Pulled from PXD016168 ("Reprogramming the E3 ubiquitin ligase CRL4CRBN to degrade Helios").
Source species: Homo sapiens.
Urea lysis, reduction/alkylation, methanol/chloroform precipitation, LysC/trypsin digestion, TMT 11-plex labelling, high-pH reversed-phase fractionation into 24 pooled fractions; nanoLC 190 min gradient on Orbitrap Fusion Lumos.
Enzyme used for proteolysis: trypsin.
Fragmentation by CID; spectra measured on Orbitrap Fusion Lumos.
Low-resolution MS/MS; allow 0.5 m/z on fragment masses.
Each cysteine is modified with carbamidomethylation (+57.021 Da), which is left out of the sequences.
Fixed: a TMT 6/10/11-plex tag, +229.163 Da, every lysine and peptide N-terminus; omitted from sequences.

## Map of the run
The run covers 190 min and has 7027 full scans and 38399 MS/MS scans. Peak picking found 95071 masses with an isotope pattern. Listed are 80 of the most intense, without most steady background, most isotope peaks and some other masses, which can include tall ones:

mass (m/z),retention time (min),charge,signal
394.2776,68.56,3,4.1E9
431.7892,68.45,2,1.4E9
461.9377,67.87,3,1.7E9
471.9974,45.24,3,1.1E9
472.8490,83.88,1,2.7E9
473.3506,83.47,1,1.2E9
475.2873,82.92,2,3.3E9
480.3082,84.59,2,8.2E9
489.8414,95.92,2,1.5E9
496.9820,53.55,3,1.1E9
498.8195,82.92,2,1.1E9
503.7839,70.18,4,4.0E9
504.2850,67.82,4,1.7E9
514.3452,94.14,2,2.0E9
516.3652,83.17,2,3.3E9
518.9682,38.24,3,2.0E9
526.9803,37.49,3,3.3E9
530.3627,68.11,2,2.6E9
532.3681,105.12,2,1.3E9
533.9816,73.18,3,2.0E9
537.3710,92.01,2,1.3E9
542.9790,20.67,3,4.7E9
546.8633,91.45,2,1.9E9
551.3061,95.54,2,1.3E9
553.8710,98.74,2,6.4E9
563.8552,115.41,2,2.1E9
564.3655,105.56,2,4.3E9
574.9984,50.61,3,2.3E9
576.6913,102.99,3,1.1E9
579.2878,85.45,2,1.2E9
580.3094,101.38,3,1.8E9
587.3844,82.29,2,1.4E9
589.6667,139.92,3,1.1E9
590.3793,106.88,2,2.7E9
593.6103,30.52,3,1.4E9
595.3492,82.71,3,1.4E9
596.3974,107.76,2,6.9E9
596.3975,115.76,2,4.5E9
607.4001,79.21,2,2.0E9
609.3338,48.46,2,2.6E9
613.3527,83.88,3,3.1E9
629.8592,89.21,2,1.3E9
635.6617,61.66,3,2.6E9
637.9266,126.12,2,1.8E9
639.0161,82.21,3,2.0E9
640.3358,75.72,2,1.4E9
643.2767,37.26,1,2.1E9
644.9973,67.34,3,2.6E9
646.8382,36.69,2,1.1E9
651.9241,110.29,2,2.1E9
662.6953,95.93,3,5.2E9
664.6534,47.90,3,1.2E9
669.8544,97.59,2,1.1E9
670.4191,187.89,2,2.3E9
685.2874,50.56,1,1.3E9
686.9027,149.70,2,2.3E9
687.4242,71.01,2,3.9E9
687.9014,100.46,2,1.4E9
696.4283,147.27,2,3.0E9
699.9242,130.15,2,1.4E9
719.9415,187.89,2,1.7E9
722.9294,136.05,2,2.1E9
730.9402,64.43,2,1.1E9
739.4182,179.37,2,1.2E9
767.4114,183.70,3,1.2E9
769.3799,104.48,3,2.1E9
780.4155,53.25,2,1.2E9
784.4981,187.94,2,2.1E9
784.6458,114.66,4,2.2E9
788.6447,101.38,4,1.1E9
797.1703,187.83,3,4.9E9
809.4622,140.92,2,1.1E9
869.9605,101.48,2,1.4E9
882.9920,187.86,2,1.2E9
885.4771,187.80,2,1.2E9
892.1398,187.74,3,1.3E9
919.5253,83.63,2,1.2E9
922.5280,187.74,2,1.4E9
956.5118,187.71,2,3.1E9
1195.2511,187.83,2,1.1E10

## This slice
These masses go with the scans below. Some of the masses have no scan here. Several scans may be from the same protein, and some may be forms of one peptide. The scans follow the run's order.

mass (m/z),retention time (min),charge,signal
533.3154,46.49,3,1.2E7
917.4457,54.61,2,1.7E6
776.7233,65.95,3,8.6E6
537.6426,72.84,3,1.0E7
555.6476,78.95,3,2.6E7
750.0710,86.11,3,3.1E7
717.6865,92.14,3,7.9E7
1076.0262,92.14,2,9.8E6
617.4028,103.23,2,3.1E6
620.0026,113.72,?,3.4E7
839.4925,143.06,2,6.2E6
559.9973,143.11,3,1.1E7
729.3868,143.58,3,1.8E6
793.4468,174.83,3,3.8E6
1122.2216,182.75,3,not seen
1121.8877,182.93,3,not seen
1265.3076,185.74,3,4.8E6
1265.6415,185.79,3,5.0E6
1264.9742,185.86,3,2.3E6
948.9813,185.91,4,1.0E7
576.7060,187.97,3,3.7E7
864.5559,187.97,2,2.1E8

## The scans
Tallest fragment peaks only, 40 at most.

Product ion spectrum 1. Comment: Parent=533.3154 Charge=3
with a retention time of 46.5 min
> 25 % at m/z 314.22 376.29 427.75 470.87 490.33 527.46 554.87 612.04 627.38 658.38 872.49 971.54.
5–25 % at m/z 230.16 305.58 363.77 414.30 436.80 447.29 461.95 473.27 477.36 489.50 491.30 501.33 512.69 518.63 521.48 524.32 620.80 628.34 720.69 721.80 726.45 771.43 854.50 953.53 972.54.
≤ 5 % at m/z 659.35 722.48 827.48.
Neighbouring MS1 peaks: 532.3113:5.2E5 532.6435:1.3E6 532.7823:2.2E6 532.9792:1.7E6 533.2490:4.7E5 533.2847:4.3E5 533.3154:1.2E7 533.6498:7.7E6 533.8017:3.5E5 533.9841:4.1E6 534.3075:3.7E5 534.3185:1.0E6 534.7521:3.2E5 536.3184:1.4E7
Assignment: GLEEITVHNK
ID confidence: high, 99%
Peak labels: 490.33 = y2; 627.38 = y3; 314.22 = y6^3+ or y3^2+; 658.38 = b4; 527.46 = precursor-H2O^3+; 971.54 = b7; 427.75 = b6-H2O^2+; 470.87 = y6^2+; 376.29 = y1; 872.49 = b6; 554.87 = b8^2+; 612.04 = b9^2+; 436.80 = b6^2+; 854.50 = b6-H2O; 771.43 = b5; 953.53 = b7-H2O; 363.77 = y4^2+; 414.30 = y5^2+; 473.27 = y2-NH3; 491.30 = y2 M+1; 726.45 = y4; 628.34 = y3 M+1; 972.54 = b7 M+1; 477.36 = b7-H2O^2+; 501.33 = a3; 461.95 = y6-H2O^2+; 659.35 = b4 M+1; 827.48 = y5

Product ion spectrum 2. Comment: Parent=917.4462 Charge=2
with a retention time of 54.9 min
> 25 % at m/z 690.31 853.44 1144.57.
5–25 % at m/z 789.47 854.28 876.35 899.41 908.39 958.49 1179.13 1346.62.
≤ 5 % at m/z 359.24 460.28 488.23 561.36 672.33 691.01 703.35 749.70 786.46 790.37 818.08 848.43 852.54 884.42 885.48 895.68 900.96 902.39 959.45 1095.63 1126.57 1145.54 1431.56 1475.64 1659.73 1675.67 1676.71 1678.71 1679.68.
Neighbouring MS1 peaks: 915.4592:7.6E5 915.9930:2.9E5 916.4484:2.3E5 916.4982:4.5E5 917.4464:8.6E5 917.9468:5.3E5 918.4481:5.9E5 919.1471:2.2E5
Assignment: EESDWPASGSSSPLR
ID confidence: high, 99%
Peak labels: 1144.57 = y11; 690.31 = b4; 958.49 = y10; 876.35 = b5; 1346.62 = y13; 908.39 = precursor-H2O^2+; 1145.54 = y11 M+1; 1475.64 = y14; 488.23 = b2; 1126.57 = y11-H2O; 959.45 = y10 M+1; 359.24 = b1; 1659.73 = b14; 848.43 = a5; 703.35 = y7; 460.28 = a2; 1431.56 = b12-H2O; 672.33 = b4-H2O

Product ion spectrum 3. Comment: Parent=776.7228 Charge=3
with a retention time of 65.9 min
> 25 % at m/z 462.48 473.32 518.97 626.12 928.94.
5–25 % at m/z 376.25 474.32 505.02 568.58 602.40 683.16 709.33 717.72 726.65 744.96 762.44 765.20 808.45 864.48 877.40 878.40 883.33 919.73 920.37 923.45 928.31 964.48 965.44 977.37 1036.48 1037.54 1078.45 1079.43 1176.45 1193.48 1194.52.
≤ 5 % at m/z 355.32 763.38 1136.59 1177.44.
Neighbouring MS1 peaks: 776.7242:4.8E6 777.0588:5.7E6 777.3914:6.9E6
Assignment: GDHGIVDIVDNSDCEPK
ID confidence: high, 99%
Peak labels: 473.32 = y2; 462.48 = b7^2+; 518.97 = b8^2+; 626.12 = b10^2+; 726.65 = b12^2+; 568.58 = b9^2+; 683.16 = b11^2+; 474.32 = y2 M+1; 928.31 = b15^2+; 877.40 = y5; 762.44 = y4; 964.48 = y6; 1193.48 = y8; 602.40 = y3; 878.40 = y5 M+1; 1078.45 = y7; 1079.43 = y7 M+1; 376.25 = y1; 1176.45 = y8-NH3; 709.33 = b5; 965.44 = y6 M+1; 923.45 = b7; 808.45 = b6; 1036.48 = b8; 355.32 = b5^2+; 763.38 = y4 M+1; 1177.44 = y8-NH3 M+1

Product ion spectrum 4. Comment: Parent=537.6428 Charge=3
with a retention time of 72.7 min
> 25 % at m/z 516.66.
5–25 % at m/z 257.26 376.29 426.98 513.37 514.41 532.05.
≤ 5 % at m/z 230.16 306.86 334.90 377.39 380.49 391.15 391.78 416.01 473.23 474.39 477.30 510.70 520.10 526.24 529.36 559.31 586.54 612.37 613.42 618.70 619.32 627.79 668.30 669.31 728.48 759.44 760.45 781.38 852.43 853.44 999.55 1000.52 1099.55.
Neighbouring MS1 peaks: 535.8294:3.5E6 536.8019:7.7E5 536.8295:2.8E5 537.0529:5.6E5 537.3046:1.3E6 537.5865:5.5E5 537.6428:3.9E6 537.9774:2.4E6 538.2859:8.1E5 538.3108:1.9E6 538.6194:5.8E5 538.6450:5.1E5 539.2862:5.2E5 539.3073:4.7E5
Assignment: YQM(ox)LAFVHK
ID confidence: high, 99%
Peak labels: 513.37 = y2; 376.29 = y1; 257.26 = y2^2+; 426.98 = b5^2+; 852.43 = b5; 380.49 = y4^2+; 612.37 = y3; 391.15 = b4^2+; 668.30 = b3; 759.44 = y4; 306.86 = y3^2+; 999.55 = b6; 781.38 = b4

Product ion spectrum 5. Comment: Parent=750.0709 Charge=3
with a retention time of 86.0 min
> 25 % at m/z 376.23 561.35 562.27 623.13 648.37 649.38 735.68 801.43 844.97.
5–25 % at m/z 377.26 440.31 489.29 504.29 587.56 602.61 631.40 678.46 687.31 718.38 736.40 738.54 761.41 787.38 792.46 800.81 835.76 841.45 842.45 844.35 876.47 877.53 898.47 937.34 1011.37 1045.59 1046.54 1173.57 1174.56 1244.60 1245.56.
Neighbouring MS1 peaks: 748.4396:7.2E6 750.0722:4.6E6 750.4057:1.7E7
Assignment: PLENGTGFQAQDISGQK
ID confidence: high, 99%
Peak labels: 648.37 = y4; 561.35 = y3; 623.13 = b10^2+; 376.23 = y1; 649.38 = y4 M+1; 735.68 = b12-H2O^2+; 562.27 = y3 M+1; 1045.59 = b8; 504.29 = y2; 1046.54 = b8 M+1; 1173.57 = b9; 876.47 = y6; 800.81 = b13^2+; 687.31 = b11^2+; 841.45 = b6; 587.56 = b9^2+; 761.41 = y5; 844.35 = b14^2+; 898.47 = b7; 877.53 = y6 M+1; 631.40 = y4-NH3; 377.26 = y1 M+1; 440.31 = b2; 602.61 = y9^2+; 1244.60 = b10; 842.45 = b6 M+1; 937.34 = b16^2+

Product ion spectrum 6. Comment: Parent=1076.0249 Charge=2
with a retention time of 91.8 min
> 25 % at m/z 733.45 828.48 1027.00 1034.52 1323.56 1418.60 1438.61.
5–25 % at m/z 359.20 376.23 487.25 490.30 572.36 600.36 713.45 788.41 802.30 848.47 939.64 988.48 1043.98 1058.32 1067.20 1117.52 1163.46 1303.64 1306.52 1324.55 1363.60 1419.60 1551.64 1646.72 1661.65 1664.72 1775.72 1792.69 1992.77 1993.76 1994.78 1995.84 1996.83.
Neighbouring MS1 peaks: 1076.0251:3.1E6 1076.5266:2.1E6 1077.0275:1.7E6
Assignment: EQLLDCEGEDGWNK
ID confidence: high, 99%
Peak labels: 1418.60 = b10; 828.48 = b5; 733.45 = y4; 1323.56 = y9; 1438.61 = y10; 1034.52 = y7; 713.45 = b4; 1117.52 = b7; 1551.64 = y11; 600.36 = b3; 1775.72 = b13; 1306.52 = y9-NH3; 1303.64 = b9; 487.25 = b2; 848.47 = y5; 1664.72 = y12; 1419.60 = b10 M+1; 490.30 = y2; 1067.20 = precursor-H2O^2+; 1661.65 = b12; 988.48 = b6; 1163.46 = y8; 376.23 = y1; 1646.72 = y12-H2O; 1324.55 = y9 M+1; 1792.69 = y13; 572.36 = a3

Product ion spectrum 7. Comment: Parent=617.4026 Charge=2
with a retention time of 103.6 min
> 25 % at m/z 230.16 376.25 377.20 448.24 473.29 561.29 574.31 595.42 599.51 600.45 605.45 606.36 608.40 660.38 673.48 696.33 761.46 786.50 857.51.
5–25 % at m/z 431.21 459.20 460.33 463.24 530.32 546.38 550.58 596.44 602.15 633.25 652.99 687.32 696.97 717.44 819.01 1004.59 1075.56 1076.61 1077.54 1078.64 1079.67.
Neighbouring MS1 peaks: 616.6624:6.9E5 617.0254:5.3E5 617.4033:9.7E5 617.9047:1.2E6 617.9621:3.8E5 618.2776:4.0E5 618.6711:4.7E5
Assignment: FALVTPK
ID confidence: high, 99%
Peak labels: 473.29 = y2; 561.29 = b3; 660.38 = b4; 574.31 = y3; 761.46 = b5; 673.48 = y4; 608.40 = precursor-H2O^2+; 857.51 = y6; 376.25 = y1; 448.24 = b2; 377.20 = b1; 786.50 = y5; 431.21 = b2-NH3

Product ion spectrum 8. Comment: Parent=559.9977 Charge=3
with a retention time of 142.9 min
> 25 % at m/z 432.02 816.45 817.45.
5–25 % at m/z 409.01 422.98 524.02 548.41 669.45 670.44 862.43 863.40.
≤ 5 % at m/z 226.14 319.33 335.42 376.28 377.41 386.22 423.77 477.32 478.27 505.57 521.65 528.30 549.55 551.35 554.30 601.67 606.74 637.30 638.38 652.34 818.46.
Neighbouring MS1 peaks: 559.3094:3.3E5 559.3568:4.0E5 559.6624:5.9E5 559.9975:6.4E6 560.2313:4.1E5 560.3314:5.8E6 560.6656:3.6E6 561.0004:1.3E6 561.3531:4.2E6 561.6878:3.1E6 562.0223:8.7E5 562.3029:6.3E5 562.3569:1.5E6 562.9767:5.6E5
Assignment: IVNLFPQCTK
ID confidence: high, 99%
Peak labels: 432.02 = y5^2+; 816.45 = b5; 669.45 = b4; 862.43 = y5; 376.28 = y1; 637.30 = y3; 477.32 = y2; 478.27 = y2 M+1

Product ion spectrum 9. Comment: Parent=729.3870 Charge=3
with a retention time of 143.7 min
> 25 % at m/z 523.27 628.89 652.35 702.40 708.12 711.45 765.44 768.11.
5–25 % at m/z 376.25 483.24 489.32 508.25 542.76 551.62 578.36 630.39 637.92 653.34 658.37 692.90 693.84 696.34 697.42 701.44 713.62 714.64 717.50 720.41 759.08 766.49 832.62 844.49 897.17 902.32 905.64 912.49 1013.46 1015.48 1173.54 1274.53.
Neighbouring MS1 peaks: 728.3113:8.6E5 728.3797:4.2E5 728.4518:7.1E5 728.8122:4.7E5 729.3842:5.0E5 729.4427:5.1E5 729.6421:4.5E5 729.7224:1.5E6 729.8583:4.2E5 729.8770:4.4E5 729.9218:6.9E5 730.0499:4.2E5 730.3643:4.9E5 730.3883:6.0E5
Assignment: SLGGNDELSATFLEM(ox)K
ID confidence: high, 99%
Peak labels: 702.40 = b12-H2O^2+; 628.89 = b11-H2O^2+; 652.35 = y3; 711.45 = b12^2+; 523.27 = y2; 765.44 = y4; 768.11 = b13^2+; 637.92 = b11^2+; 578.36 = b10-H2O^2+; 376.25 = y1; 658.37 = b5; 1015.48 = b8; 912.49 = y5; 832.62 = b14^2+; 902.32 = b7; 542.76 = y7^2+ or b9-H2O^2+; 1013.46 = y6; 759.08 = b13-H2O^2+; 508.25 = b8^2+; 1274.53 = b11; 766.49 = y4 M+1; 630.39 = a5; 1173.54 = b10; 551.62 = b9^2+; 653.34 = y3 M+1

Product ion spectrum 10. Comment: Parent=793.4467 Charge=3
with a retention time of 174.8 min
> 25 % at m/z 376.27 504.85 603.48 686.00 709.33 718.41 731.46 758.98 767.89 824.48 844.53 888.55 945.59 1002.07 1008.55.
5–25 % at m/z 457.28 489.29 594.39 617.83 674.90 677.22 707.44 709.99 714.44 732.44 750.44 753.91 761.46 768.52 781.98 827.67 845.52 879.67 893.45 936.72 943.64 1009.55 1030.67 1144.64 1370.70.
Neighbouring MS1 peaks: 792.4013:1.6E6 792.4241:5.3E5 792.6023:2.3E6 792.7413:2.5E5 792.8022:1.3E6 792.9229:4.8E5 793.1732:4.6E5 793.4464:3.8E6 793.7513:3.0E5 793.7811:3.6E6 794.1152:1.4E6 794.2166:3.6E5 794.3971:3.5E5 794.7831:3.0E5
Assignment: NIHLWDPENSVLQNLK
ID confidence: high, 99%
Peak labels: 758.98 = b11-H2O^2+; 844.53 = y5; 1002.07 = b15^2+; 1008.55 = b6; 824.48 = b12^2+; 888.55 = b13^2+; 603.48 = y3; 731.46 = y4; 686.00 = y10^2+; 945.59 = b14^2+; 718.41 = b10^2+; 376.27 = y1; 767.89 = b11^2+; 504.85 = b6^2+; 709.33 = b10-H2O^2+; 674.90 = b9^2+; 489.29 = y2; 893.45 = b5 or y13^2+; 617.83 = b8^2+; 707.44 = b4; 1370.70 = y10; 714.44 = y4-NH3; 594.39 = b3; 1030.67 = y7; 827.67 = y12-H2O^2+; 943.64 = y6; 845.52 = y5 M+1; 1009.55 = b6 M+1; 879.67 = b13-H2O^2+; 936.72 = b14-H2O^2+; 1144.64 = y8; 732.44 = y4 M+1; 457.28 = b2

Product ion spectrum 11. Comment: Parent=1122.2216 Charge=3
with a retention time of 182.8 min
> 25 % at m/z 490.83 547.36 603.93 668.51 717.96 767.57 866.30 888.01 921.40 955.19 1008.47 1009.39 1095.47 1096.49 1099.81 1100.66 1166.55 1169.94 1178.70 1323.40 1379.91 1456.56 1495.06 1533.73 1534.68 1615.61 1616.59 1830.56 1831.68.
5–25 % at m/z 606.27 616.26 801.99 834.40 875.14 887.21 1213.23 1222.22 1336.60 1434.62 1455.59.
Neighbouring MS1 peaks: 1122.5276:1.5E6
Assignment: EQELHNLLEVVSQCCEASSSDITEK via the M+1 peak
ID confidence: high, 99%
Peak labels: 668.51 = b9^2+; 717.96 = b10^2+; 1095.47 = y8; 547.36 = b7^2+; 1379.91 = b22^2+; 1831.68 = y14 M+1; 1099.81 = b16^2+; 1008.47 = y7; 490.83 = b6^2+; 1495.06 = b24^2+; 1323.40 = b21^2+; 1166.55 = y9; 603.93 = b8^2+; 1534.68 = b11 M+1; 1830.56 = y14; 1533.73 = b11; 1178.70 = b18^2+; 1096.49 = y8 M+1; 866.30 = b5; 921.40 = y6; 955.19 = b14^2+; 1169.94 = b18-NH3^2+ or b18-H2O^2+; 767.57 = b11^2+; 1009.39 = y7 M+1; 1615.61 = y12; 1213.23 = b19-H2O^2+; 1455.59 = y11; 1434.62 = b10; 834.40 = y5; 875.14 = b13^2+; 1222.22 = b19^2+; 616.26 = b3; 606.27 = y3; 801.99 = b12-H2O^2+

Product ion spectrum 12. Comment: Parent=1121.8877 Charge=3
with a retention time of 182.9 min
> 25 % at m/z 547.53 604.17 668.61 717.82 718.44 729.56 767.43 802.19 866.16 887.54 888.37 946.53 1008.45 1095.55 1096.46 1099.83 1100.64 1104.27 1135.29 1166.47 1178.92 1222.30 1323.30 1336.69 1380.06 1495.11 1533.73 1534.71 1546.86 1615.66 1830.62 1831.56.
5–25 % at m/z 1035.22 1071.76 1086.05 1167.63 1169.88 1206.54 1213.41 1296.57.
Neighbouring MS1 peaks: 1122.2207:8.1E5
Assignment: EQELHNLLEVVSQCCEASSSDITEK
ID confidence: high, 99%
Peak labels: 1095.55 = y8; 1380.06 = b22^2+; 1099.83 = b16^2+; 1178.92 = b18^2+; 1008.45 = y7; 1831.56 = y14 M+1; 1166.47 = y9; 547.53 = b7^2+; 1830.62 = y14; 1534.71 = b11 M+1; 1323.30 = b21^2+; 1495.11 = b24^2+; 1533.73 = b11; 1615.66 = y12; 1096.46 = y8 M+1; 767.43 = b11^2+; 1222.30 = b19^2+; 717.82 = b10^2+; 866.16 = b13-H2O^2+ or b5; 802.19 = b12-H2O^2+ or b12-NH3^2+; 1135.29 = b17^2+; 1169.88 = b18-H2O^2+ or b18-NH3^2+; 1167.63 = y9 M+1; 1035.22 = b15^2+; 1213.41 = b19-NH3^2+ or b19-H2O^2+; 1206.54 = b8

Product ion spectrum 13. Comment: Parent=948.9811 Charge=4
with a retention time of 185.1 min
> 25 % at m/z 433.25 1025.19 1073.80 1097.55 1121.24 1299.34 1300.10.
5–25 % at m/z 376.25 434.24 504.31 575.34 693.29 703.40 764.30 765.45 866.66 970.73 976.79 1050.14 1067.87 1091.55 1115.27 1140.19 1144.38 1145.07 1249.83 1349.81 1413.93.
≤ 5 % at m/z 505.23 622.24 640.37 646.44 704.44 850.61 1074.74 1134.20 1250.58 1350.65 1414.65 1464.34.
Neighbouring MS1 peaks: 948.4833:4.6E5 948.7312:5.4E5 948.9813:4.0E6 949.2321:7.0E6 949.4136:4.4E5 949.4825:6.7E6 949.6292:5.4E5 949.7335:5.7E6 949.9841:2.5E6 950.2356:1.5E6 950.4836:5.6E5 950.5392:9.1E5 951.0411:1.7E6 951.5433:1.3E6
Assignment: LDGSLETTNEILDSASHDCPLVTQTYGAAAGK
ID confidence: fairly high, 90%
Peak labels: 1299.34 = b22^2+; 433.25 = y2; 504.31 = y3; 575.34 = y4; 866.66 = y7; 703.40 = y6; 1349.81 = b23^2+; 1249.83 = b21^2+; 1413.93 = b24^2+; 1144.38 = b19^2+; 434.24 = y2 M+1; 376.25 = y1; 704.44 = y6 M+1; 1464.34 = b25^2+; 646.44 = y5; 505.23 = y3 M+1

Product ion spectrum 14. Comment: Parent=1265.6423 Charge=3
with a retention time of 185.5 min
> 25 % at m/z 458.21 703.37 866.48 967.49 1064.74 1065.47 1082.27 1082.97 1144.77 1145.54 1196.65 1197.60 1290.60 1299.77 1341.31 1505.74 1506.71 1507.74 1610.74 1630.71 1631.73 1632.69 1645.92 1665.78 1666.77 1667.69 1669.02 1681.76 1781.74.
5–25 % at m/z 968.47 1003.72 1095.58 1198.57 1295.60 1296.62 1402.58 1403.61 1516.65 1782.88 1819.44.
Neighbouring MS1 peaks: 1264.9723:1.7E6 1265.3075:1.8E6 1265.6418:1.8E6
Assignment: LDGSLETTN(deam)EILDSASHDCPLVTQTYGAAAGK via the M+1 peak
ID confidence: low, 60%
Competing matches: LDGSLETTNEILDSASHDCPLVTQTYGAAAGK via the M+2 peak [very low, 30%]
Peak labels (best match): 1196.65 = y10; 1197.60 = y10 M+1; 1299.77 = b22^2+; 1631.73 = b13; 1669.02 = y30^2+; 1065.47 = b18^2+; 1505.74 = y13; 1082.27 = y19^2+; 1666.77 = y14 M+1; 1144.77 = b19^2+; 967.49 = y8; 1665.78 = y14; 1632.69 = b13 M+1; 458.21 = b2; 1610.74 = b28^2+; 1645.92 = b29^2+; 703.37 = y6; 1290.60 = b10; 1341.31 = b23-H2O^2+; 866.48 = y7; 1681.76 = b30^2+; 968.47 = y8 M+1; 1295.60 = y11; 1403.61 = b11; 1516.65 = b12; 1095.58 = y9

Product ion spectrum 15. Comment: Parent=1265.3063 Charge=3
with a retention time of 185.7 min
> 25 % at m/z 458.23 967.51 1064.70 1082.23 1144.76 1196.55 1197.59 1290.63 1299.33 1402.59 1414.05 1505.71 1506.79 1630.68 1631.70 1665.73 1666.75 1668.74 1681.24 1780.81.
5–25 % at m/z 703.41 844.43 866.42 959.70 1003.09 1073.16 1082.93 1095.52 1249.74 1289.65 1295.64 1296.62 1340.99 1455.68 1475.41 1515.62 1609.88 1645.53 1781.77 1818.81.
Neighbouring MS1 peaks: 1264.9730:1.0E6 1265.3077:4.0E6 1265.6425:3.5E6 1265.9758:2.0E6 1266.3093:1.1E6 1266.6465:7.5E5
Assignment: LDGSLETTNEILDSASHDCPLVTQTYGAAAGK via the M+1 peak
ID confidence: high, 98%
Peak labels: 1196.55 = y10; 1668.74 = y30^2+; 1064.70 = b18^2+ or y28^3+; 1505.71 = y13; 1082.23 = y19^2+; 1299.33 = b22^2+; 1144.76 = b19^2+; 1630.68 = b13; 1197.59 = y10 M+1; 1506.79 = y13 M+1; 967.51 = y8; 1414.05 = b24^2+; 1681.24 = b30^2+; 1665.73 = y14; 458.23 = b2; 1780.81 = y15; 1402.59 = b11; 1340.99 = b23-H2O^2+ or b23-NH3^2+; 1781.77 = y15 M+1; 1645.53 = b29^2+; 844.43 = b6; 866.42 = y7; 1289.65 = b10; 703.41 = y6; 959.70 = y16^2+; 1295.64 = y11; 1249.74 = b21^2+; 1003.09 = y17^2+; 1475.41 = y26^2+; 1296.62 = y11 M+1; 1073.16 = y19-H2O^2+; 1095.52 = y9; 1455.68 = b25-NH3^2+ or b25-H2O^2+; 1609.88 = b28^2+; 1515.62 = b12

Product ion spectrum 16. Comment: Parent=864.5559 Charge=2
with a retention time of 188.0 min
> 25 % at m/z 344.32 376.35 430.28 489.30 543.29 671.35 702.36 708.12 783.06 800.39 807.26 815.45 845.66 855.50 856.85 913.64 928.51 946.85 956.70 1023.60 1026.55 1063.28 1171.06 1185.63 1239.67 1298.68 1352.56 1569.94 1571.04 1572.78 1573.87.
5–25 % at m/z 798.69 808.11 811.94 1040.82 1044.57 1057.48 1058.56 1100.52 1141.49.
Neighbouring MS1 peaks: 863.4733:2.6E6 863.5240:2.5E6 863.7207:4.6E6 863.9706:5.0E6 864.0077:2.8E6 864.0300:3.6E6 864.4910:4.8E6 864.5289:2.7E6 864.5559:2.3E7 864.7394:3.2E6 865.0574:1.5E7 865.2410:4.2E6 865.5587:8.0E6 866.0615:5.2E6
Assignment: TVLQELINVLK
ID confidence: high, 99%
Peak labels: 855.50 = precursor-H2O^2+; 1298.68 = y9; 702.36 = y4; 928.51 = y6; 489.30 = y2; 430.28 = b2; 1026.55 = b7; 1239.67 = b9; 543.29 = b3; 800.39 = b5; 376.35 = y1; 913.64 = b6; 815.45 = y5; 1185.63 = y8; 671.35 = b4; 1057.48 = y7

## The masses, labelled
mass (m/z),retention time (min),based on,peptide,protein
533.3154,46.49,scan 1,GLEEITVHNK,KIF11
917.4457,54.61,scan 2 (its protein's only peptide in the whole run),EESDWPASGSSSPLR,PHF23 (rests on one peptide)
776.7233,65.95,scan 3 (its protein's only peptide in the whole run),GDHGIVDIVDNSDCEPK,IP6K2 (rests on one peptide)
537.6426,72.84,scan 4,YQM(ox)LAFVHK,GIT1
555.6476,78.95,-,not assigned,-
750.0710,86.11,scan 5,PLENGTGFQAQDISGQK,RANBP2
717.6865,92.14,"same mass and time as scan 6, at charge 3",EQLLDCEGEDGWNK,RANBP2 (or a close relative)
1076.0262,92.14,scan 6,EQLLDCEGEDGWNK,RANBP2 (or a close relative)
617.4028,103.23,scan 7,FALVTPK,RANBP2
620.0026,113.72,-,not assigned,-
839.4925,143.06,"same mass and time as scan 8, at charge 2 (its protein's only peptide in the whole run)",IVNLFPQCTK,SCRN3 (rests on one peptide)
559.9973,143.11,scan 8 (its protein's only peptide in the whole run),IVNLFPQCTK,SCRN3 (rests on one peptide)
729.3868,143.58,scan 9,SLGGNDELSATFLEM(ox)K,RANBP2 (or a close relative)
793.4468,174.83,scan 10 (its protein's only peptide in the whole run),NIHLWDPENSVLQNLK,FANCL (rests on one peptide)
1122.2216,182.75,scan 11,EQELHNLLEVVSQCCEASSSDITEK via the M+1 peak,KIF11
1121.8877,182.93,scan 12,EQELHNLLEVVSQCCEASSSDITEK,KIF11
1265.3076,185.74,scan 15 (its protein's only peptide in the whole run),LDGSLETTNEILDSASHDCPLVTQTYGAAAGK via the M+1 peak,WIPI2 (rests on one peptide)
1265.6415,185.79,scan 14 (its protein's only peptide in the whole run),LDGSLETTN(deam)EILDSASHDCPLVTQTYGAAAGK via the M+1 peak (uncertain),WIPI2 (rests on one peptide)
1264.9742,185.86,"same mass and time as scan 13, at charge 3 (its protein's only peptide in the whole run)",LDGSLETTNEILDSASHDCPLVTQTYGAAAGK,WIPI2 (rests on one peptide)
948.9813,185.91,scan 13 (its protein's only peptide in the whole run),LDGSLETTNEILDSASHDCPLVTQTYGAAAGK,WIPI2 (rests on one peptide)
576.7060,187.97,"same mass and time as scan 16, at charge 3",TVLQELINVLK,KIF11
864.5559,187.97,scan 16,TVLQELINVLK,KIF11

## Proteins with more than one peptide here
- Scans 1, 11, 12 and 16: 3 peptides of Kinesin-like protein KIF11 (KIF11, P52732). These scans cover residues 198-207, 619-629 and 841-865 of its 1056 residues.
- Scans 5, 6, 7 and 9: 4 peptides of E3 SUMO-protein ligase RanBP2 (RANBP2, P49792). These scans cover residues 136-149, 271-286, 1408-1414 and 1915-1931 of its 3224 residues. 2 of the peptides could also come from a close relative.